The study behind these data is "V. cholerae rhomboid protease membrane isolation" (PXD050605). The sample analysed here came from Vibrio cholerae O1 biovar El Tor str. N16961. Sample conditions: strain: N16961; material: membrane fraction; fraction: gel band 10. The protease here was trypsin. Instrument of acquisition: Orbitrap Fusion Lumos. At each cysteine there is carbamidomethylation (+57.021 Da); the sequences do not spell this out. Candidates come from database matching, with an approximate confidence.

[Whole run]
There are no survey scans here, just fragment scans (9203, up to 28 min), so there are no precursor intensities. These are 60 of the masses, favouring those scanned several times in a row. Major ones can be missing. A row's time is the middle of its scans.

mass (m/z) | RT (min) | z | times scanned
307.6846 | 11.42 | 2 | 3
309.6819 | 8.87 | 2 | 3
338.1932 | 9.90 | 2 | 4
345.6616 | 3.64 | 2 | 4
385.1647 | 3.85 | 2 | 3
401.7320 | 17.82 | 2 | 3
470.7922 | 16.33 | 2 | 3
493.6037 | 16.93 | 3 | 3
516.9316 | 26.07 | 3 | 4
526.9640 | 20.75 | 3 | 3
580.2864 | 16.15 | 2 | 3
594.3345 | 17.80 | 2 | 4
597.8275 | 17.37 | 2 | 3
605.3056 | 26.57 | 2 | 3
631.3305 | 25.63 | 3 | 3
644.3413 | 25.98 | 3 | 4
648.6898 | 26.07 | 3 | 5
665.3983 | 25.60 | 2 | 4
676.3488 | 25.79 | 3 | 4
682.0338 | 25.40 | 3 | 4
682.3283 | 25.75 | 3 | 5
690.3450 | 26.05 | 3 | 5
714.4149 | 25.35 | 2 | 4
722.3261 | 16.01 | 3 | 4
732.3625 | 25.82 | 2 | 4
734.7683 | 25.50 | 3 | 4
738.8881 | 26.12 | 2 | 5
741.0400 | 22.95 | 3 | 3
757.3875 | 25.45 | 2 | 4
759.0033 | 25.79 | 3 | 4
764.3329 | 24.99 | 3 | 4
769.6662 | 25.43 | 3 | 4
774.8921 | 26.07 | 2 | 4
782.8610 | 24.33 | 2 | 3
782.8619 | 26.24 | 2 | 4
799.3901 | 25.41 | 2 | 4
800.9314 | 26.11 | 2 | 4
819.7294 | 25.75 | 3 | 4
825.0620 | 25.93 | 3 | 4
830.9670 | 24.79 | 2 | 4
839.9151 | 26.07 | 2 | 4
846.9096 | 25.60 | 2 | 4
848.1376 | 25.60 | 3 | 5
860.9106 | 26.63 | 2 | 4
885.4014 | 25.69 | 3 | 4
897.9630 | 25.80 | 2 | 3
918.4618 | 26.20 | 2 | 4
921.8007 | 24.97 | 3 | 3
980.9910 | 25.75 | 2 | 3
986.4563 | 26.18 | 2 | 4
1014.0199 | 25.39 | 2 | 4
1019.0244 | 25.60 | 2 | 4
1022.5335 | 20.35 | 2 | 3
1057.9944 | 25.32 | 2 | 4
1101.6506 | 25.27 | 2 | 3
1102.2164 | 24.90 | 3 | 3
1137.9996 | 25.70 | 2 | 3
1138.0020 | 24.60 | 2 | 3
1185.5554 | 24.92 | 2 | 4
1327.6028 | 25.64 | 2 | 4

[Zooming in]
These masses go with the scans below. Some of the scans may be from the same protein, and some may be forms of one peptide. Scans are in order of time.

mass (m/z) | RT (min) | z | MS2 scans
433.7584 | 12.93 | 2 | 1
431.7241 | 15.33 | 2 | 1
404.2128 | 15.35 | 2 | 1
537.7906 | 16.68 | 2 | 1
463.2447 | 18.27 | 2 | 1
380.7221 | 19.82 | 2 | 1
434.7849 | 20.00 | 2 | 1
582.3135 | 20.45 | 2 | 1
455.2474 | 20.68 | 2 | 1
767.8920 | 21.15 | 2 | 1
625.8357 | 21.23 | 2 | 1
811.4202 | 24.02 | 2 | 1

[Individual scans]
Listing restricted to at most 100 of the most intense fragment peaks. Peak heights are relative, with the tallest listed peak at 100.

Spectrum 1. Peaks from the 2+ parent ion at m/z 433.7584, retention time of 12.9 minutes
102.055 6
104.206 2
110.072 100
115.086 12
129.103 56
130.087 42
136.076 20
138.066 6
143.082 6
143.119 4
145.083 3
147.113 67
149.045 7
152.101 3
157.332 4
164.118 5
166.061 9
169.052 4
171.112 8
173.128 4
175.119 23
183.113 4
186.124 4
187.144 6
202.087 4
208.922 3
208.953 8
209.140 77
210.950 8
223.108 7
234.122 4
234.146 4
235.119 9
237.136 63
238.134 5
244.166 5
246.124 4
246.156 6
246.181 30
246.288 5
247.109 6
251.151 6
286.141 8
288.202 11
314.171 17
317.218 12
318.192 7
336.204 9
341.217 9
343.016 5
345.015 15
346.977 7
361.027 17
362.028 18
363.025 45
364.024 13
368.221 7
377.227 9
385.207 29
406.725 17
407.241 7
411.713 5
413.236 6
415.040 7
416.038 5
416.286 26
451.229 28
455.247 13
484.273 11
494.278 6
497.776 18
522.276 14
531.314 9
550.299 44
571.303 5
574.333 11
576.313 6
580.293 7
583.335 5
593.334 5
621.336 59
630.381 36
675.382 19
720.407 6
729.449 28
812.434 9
Assigned peaks: 110.072 (immonium H) | 129.103 (y1-18) | 130.087 (y1-17) | 143.119 (internal-VA-28) | 147.113 (y1) | 171.112 (internal-VA) | 209.140 (a2) | 237.136 (b2) | 246.181 (y2) | 286.141 (internal-DVA) | 314.171 (internal-VVD) | 317.218 (y3) | 318.192 (b3-18) | 336.204 (b3) | 385.207 (internal-VDVA) | 416.286 (y4) | 451.229 (b4) | 531.314 (y5) | 550.299 (b5) | 621.336 (b6) | 630.381 (y6) | 720.407 (b7) | 729.449 (y7)
Putative peptide: HVVDVAVK, 99%
Source protein: Ribosomal protein S6 modification protein-related protein (VC_2333, Q9KPN3)

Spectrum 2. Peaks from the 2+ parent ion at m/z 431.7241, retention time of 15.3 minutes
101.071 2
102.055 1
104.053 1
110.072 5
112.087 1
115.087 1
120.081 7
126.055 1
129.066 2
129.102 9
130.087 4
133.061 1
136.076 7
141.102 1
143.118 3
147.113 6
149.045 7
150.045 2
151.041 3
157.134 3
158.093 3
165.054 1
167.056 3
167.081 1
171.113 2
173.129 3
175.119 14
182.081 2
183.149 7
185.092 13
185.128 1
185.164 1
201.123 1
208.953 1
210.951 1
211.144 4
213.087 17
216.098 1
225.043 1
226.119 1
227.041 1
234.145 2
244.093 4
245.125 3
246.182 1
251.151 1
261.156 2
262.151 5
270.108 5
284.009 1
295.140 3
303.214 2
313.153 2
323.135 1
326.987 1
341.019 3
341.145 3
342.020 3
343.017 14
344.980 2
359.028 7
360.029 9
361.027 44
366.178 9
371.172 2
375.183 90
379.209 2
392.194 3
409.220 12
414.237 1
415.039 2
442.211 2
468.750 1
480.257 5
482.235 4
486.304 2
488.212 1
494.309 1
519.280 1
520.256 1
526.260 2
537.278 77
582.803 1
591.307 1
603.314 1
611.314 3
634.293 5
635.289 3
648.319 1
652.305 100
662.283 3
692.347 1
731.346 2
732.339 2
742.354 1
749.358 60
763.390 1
Assigned peaks: 101.071 (internal-GA-28) | 112.087 (immonium R-17) | 120.081 (immonium F) | 129.066 (internal-GA) | 158.093 (y1-17) | 175.119 (y1) | 183.149 (a2) | 185.092 (internal-PD-28) | 211.144 (b2) | 213.087 (internal-PD) | 244.093 (internal-DGA) | 245.125 (y2-17) | 262.151 (y2) | 270.108 (internal-PDG) | 341.145 (internal-PDGA) | 366.178 (y7-18^2) | 375.183 (y7^2) | 392.194 (y3-17) | 409.220 (y3) | 480.257 (y4) | 488.212 (internal-PDGAF) | 520.256 (y5-17) | 537.278 (y5) | 634.293 (y6-18) | 652.305 (y6) | 731.346 (y7-18) | 732.339 (y7-17) | 749.358 (y7)
Putative peptide: IPDGAFSR, 99%
Source protein: Ribosomal protein S6 modification protein-related protein (VC_2333, Q9KPN3)

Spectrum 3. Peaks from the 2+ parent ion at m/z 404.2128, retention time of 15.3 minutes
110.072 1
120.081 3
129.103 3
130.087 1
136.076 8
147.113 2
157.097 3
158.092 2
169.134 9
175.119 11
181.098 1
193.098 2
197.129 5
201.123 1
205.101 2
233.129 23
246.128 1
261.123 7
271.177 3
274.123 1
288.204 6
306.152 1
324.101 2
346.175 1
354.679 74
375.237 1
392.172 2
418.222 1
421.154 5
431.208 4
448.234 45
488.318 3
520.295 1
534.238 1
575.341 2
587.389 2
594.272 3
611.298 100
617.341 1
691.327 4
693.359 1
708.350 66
Assigned peaks: -
Putative peptide: unassigned

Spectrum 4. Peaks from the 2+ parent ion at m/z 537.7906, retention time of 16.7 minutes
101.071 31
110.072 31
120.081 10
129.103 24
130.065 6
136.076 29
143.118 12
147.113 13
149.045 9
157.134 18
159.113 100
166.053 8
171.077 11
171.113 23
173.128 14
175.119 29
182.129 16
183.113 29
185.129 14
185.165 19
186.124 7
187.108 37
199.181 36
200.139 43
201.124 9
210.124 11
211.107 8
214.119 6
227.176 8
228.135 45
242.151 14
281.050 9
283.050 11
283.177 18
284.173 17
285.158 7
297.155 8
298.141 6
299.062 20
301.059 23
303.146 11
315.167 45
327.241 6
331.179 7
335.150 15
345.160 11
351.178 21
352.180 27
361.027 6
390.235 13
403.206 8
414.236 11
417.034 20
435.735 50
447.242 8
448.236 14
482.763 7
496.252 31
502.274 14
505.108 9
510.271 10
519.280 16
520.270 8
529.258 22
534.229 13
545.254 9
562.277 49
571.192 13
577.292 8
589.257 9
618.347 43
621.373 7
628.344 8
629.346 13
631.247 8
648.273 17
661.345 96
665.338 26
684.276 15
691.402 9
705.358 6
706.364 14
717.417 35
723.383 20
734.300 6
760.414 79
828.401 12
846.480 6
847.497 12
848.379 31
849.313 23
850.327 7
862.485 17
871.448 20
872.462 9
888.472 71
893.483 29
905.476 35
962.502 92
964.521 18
Assigned peaks: 101.071 (immonium Q) | 159.113 (a2) | 175.119 (y1) | 187.108 (b2) | 297.155 (b3-18) | 298.141 (b3-17) | 315.167 (b3) | 331.179 (y5^2) | 335.150 (y2) | 414.236 (b4) | 448.236 (y3) | 545.254 (y4-17) | 562.277 (y4) | 661.345 (y5) | 760.414 (y6) | 871.448 (y7-17) | 888.472 (y7)
Putative peptide: SVQVVNLCR, 99%
Source protein: Ribosomal protein S6 modification protein-related protein (VC_2333, Q9KPN3)
Probable second peptide in the scan: IGGMVVEGSVK (2+), giving 147.113 (y1) | 171.113 (b2) | 228.135 (b3) | 390.235 (y4) | 519.280 (y5) | 618.347 (y6) | 717.417 (y7) | 905.476 (y9) | 962.502 (y10)

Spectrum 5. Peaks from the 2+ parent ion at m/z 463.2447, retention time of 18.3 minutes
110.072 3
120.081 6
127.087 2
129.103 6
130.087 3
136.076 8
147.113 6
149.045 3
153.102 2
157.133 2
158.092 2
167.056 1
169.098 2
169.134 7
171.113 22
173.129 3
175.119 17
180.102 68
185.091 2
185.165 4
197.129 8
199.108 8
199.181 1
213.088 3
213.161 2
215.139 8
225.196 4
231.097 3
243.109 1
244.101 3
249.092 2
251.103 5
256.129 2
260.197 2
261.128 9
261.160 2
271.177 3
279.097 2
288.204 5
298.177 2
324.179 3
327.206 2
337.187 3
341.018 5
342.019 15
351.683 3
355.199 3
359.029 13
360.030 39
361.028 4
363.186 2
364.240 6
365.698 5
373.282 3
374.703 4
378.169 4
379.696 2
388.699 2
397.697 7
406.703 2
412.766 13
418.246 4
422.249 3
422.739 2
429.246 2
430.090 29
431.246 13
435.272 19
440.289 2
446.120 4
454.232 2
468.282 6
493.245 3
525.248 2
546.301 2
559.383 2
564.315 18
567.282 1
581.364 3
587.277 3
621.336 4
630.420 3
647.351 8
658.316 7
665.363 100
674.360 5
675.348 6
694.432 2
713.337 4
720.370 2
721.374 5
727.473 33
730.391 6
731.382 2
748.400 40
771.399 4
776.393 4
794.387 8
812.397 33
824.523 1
Assigned peaks: 120.081 (immonium F) | 158.092 (y1-17) | 175.119 (y1) | 197.129 (b2-64) | 261.128 (b2) | 271.177 (y2-17) | 288.204 (y2) | 298.177 (b3-64) | 324.179 (y5-18^2) | 374.703 (y6-64^2) | 378.169 (internal-TEF) | 397.697 (y6-18^2) | 406.703 (y6^2) | 418.246 (y3-17) | 431.246 (precursor-64^2) | 435.272 (y3) | 546.301 (y4-18) | 564.315 (y4) | 647.351 (y5-18) | 665.363 (y5) | 748.400 (y6-64) | 794.387 (y6-18) | 812.397 (y6)
Putative peptide: IM(+15.99)TEFLR, 99%
Source protein: Ribosomal protein S6 modification protein-related protein (VC_2333, Q9KPN3)
Probable second peptide in the scan: TPPASVLLK (2+), giving 147.113 (y1) | 199.108 (b2) | 260.197 (y2) | 373.282 (y3) | 454.232 (b5) | 559.383 (y5) | 630.420 (y6) | 727.473 (y7) | 824.523 (y8)

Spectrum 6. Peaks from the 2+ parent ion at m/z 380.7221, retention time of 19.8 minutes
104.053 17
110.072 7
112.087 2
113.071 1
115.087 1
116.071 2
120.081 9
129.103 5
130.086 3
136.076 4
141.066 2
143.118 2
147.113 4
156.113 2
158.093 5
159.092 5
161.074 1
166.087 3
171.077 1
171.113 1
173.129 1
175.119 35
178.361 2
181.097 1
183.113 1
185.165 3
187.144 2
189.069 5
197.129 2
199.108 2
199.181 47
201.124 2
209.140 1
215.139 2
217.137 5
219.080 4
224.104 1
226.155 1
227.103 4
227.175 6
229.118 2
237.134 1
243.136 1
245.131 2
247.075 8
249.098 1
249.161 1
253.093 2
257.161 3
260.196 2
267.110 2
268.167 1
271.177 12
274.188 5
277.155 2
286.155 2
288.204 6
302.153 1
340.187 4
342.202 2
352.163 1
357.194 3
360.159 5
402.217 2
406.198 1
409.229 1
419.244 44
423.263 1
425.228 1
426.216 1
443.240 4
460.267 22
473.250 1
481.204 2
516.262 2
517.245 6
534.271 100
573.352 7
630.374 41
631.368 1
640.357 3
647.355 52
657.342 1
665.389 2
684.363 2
Assigned peaks: -
Putative peptide: no peptide assigned

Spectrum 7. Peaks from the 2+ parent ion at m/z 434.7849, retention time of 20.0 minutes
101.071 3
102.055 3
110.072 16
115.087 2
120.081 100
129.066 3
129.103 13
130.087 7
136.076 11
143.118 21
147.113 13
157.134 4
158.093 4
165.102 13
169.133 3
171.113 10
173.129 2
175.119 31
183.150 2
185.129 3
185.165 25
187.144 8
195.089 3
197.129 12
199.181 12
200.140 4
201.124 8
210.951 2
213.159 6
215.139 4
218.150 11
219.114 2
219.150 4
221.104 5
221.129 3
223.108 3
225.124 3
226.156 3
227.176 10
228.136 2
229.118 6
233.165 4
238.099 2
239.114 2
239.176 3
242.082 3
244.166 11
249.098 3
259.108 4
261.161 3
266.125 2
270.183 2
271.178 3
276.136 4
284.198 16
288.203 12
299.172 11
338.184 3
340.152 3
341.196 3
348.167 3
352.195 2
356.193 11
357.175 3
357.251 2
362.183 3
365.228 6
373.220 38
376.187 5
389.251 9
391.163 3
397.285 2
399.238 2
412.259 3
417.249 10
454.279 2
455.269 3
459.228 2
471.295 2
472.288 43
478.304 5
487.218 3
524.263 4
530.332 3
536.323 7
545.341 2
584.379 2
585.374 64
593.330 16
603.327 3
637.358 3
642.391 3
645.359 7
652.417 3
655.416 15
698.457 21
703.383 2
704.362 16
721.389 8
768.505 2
Assigned peaks: 143.118 (a2) | 158.093 (y1-17) | 171.113 (b2) | 175.119 (y1) | 228.136 (y4-17^2) | 284.198 (b3) | 356.193 (y3-17) | 373.220 (y3) | 397.285 (b4) | 454.279 (y4-18) | 472.288 (y4) | 585.374 (y5) | 698.457 (y6)
Putative peptide: GLILVPTR, 95%
Source protein: ATP-dependent RNA helicase, DEAD box family (VC_A0061, Q9KNA4)

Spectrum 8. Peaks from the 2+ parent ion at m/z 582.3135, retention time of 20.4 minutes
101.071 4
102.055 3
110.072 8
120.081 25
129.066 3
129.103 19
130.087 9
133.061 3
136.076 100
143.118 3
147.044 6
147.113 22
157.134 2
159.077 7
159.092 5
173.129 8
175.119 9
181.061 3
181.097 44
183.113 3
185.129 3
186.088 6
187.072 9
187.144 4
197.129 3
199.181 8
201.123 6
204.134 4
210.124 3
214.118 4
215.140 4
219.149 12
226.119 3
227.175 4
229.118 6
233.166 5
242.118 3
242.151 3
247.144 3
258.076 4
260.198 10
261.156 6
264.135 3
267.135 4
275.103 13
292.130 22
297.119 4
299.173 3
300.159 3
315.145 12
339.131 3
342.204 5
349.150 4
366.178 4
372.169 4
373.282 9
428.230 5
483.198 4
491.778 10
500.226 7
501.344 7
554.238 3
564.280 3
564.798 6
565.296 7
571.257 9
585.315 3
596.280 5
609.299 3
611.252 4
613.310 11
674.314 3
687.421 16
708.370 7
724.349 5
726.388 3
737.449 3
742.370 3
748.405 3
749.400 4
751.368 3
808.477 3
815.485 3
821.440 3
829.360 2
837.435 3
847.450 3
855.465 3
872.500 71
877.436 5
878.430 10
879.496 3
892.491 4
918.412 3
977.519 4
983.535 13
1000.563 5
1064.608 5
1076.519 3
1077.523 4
Assigned peaks: 101.071 (immonium Q) | 129.103 (y1-18) | 130.087 (y1-17) | 136.076 (immonium Y) | 147.113 (y1) | 159.092 (immonium W) | 186.088 (internal-QG) | 199.181 (internal-II-28) | 227.175 (internal-II) | 242.151 (internal-QI) | 260.198 (y2) | 264.135 (a2) | 275.103 (b2-17) | 292.130 (b2) | 315.145 (internal-QW) | 349.150 (b3) | 372.169 (internal-GQW) | 373.282 (y3) | 428.230 (internal-WQI) | 500.226 (internal-QGQW) | 501.344 (y4) | 687.421 (y5) | 815.485 (y6) | 872.500 (y7) | 983.535 (y8-17) | 1000.563 (y8)
Putative peptide: YQGQWQIIK, 99%
Source protein: Ribosomal protein S6 modification protein-related protein (VC_2333, Q9KPN3)

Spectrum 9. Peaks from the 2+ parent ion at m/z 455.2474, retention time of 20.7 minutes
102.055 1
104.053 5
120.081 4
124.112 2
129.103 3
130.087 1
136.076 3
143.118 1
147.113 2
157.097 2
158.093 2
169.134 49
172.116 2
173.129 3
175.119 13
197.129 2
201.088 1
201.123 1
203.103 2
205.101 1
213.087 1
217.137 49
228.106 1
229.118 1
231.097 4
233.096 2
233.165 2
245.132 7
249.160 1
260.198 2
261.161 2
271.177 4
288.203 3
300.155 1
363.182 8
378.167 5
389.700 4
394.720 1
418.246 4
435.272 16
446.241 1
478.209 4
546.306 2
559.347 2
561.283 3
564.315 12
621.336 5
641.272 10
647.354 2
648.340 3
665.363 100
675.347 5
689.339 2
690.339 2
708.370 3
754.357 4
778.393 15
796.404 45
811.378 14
Relative to scan 5, the neutral mass is about 15.99 Da lighter. Recurring here: scan 5's y1, y2, y3, y4 and y5. Moved by the same mass: scan 5's b2 to 245.132, y6 to 796.404.
Assigned peaks: 102.055 (immonium E) | 104.053 (immonium M) | 120.081 (immonium F) | 158.093 (y1-17) | 175.119 (y1) | 203.103 (internal-TE-28) | 205.101 (internal-MT-28) | 213.087 (internal-TE-18) | 217.137 (a2) | 231.097 (internal-TE) | 233.096 (internal-MT) | 233.165 (internal-FL-28) | 245.132 (b2) | 261.161 (internal-FL) | 271.177 (y2-17) | 288.203 (y2) | 378.167 (internal-TEF) | 389.700 (y6-18^2) | 418.246 (y3-17) | 435.272 (y3) | 446.241 (precursor-18^2) | 546.306 (y4-18) | 564.315 (y4) | 647.354 (y5-18) | 648.340 (y5-17) | 665.363 (y5) | 778.393 (y6-18) | 796.404 (y6)
Putative peptide: IMTEFLR, 99%
Source protein: Ribosomal protein S6 modification protein-related protein (VC_2333, Q9KPN3)

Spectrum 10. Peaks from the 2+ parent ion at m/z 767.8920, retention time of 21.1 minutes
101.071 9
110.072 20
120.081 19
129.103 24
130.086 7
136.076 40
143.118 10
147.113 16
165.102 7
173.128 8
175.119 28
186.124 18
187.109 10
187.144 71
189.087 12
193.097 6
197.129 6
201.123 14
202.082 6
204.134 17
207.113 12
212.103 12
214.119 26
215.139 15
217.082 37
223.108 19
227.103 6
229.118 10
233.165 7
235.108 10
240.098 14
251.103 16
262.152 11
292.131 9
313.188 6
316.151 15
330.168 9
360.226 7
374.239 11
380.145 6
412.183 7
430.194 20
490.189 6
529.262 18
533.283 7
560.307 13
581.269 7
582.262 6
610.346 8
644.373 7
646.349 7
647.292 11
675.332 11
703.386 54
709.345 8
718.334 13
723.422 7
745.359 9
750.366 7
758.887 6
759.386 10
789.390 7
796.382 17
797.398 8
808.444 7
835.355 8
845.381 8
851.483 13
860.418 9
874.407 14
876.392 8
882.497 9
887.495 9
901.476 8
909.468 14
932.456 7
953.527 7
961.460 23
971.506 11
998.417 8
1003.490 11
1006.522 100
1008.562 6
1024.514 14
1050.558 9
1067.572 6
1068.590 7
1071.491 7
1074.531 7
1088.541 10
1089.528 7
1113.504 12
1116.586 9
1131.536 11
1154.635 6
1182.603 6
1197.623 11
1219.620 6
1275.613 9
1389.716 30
Assigned peaks: 120.081 (immonium F) | 129.103 (y1-18) | 130.086 (y1-17) | 147.113 (y1) | 189.087 (a2) | 201.123 (y2-17) | 214.119 (internal-AAA) | 217.082 (b2) | 313.188 (internal-VNV) | 316.151 (b3) | 360.226 (y4) | 412.183 (b4-18) | 430.194 (b4) | 529.262 (b5) | 709.345 (y7) | 758.887 (precursor-18^2) | 759.386 (precursor-17^2) | 796.382 (y8) | 909.468 (y9) | 1006.522 (y10) | 1219.620 (y12)
Putative peptide: SEVNVPLSFSDAAAK, 99%
Source protein: Iron-sulfur cluster insertion protein ErpA (erpA, Q9KU96)

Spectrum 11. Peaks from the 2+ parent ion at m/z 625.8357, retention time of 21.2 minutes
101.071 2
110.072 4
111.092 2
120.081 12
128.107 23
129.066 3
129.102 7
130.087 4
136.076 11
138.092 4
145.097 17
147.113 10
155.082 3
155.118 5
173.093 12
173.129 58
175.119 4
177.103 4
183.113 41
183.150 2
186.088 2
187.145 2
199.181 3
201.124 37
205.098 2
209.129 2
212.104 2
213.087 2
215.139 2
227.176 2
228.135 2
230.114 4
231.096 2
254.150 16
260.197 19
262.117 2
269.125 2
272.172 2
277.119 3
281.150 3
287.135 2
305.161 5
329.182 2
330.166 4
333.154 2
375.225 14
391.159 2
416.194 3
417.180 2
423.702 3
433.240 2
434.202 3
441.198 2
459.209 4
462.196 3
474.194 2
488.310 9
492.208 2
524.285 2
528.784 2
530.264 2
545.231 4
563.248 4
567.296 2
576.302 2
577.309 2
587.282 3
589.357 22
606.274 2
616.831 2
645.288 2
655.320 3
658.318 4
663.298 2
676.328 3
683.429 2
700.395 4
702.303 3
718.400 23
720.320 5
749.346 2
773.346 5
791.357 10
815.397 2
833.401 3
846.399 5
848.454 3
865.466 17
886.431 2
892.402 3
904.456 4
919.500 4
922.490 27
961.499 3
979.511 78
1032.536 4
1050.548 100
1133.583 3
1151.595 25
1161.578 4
Assigned peaks: 101.071 (internal-AG-28) | 120.081 (immonium F) | 129.066 (internal-AG) | 129.102 (y1-18) | 130.087 (y1-17) | 145.097 (internal-TA-28) | 147.113 (y1) | 155.082 (internal-TA-18) | 173.093 (internal-TA) | 173.129 (a2) | 177.103 (internal-GF-28) | 183.113 (b2-18) | 186.088 (internal-AGG) | 187.145 (internal-TL-28) | 201.124 (b2) | 205.098 (internal-GF) | 212.104 (internal-TAG-18) | 213.087 (internal-ET-18) | 215.139 (internal-TL) | 230.114 (internal-TAG) | 231.096 (internal-ET) | 254.150 (b3-18) | 260.197 (y2) | 262.117 (internal-GGF) | 277.119 (internal-FE) | 287.135 (internal-TAGG) | 329.182 (b4) | 330.166 (internal-TLD) | 333.154 (internal-AGGF) | 375.225 (y3) | 391.159 (internal-GGFE) | 433.240 (y7^2) | 459.209 (internal-ETLD) | 488.310 (y4) | 567.296 (y11-18^2) | 576.302 (y11^2) | 589.357 (y5) | 616.831 (precursor-18^2) | 700.395 (y6-18) | 718.400 (y6) | 865.466 (y7) | 922.490 (y8) | 961.499 (y9-18) | 979.511 (y9) | 1032.536 (y10-18) | 1050.548 (y10) | 1133.583 (y11-18) | 1151.595 (y11)
Putative peptide: VTAGGFETLDLK, 99%
Source protein: Ribosomal protein S6 modification protein-related protein (VC_2333, Q9KPN3)

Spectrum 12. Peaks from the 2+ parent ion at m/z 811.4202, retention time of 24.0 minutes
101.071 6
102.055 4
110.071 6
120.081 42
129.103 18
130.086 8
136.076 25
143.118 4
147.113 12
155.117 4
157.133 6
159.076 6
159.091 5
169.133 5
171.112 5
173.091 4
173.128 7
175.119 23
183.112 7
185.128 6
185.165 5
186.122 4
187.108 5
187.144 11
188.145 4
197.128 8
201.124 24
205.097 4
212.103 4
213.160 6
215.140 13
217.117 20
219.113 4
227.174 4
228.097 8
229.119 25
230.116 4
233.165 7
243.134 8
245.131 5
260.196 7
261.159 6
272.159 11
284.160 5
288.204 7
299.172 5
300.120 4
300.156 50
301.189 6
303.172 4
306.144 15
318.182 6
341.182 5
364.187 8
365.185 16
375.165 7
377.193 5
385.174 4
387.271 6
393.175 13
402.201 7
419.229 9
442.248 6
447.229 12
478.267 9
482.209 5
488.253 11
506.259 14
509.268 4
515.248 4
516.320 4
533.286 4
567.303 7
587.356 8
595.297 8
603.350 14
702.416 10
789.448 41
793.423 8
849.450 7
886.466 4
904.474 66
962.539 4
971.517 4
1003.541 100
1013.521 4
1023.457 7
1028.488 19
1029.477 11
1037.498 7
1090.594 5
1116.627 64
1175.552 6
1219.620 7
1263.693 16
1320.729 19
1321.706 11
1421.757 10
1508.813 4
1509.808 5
Assigned peaks: 101.071 (immonium Q) | 102.055 (immonium E) | 120.081 (immonium F) | 129.103 (y1-18) | 130.086 (y1-17) | 147.113 (y1) | 159.076 (b2) | 260.196 (y2) | 272.159 (b3) | 587.356 (y5) | 849.450 (y7) | 962.539 (y8) | 1090.594 (y9)
Putative peptide: TGLMEQLDFPMVLK, 90%
Source protein: Ribosomal protein S6 modification protein-related protein (VC_2333, Q9KPN3)
Probable second peptide in the scan: ISTGFIVDSVSEVLR (2+), giving 175.119 (y1) | 201.124 (b2) | 288.204 (y2) | 387.271 (y3) | 506.259 (b5) | 702.416 (y6) | 789.448 (y7) | 904.474 (y8) | 1003.541 (y9) | 1116.627 (y10) | 1263.693 (y11) | 1421.757 (y13)

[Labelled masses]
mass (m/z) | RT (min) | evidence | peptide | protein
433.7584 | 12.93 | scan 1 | HVVDVAVK | Ribosomal protein S6 modification protein-related protein (Q9KPN3)
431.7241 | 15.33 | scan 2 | IPDGAFSR | Ribosomal protein S6 modification protein-related protein (Q9KPN3)
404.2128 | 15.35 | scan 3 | no label | -
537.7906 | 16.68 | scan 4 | SVQVVNLCR | Ribosomal protein S6 modification protein-related protein (Q9KPN3)
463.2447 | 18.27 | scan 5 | IM(+15.99)TEFLR | Ribosomal protein S6 modification protein-related protein (Q9KPN3)
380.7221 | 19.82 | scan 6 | no label | -
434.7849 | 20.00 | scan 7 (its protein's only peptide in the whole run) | GLILVPTR | ATP-dependent RNA helicase, DEAD box family (Q9KNA4) (rests on one peptide)
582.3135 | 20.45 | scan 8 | YQGQWQIIK | Ribosomal protein S6 modification protein-related protein (Q9KPN3)
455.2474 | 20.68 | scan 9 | IMTEFLR | Ribosomal protein S6 modification protein-related protein (Q9KPN3)
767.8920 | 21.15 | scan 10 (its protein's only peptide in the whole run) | SEVNVPLSFSDAAAK | erpA (rests on one peptide)
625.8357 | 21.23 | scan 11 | VTAGGFETLDLK | Ribosomal protein S6 modification protein-related protein (Q9KPN3)
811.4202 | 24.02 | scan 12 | TGLMEQLDFPMVLK | Ribosomal protein S6 modification protein-related protein (Q9KPN3)

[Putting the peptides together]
- Scans 1, 2, 4, 5, 8, 9, 11 and 12: 7 peptides of Ribosomal protein S6 modification protein-related protein (VC_2333, Q9KPN3). These scans cover residues 40-48, 140-148, 307-328, 398-409, 414-421 and 470-476 of its 483 residues.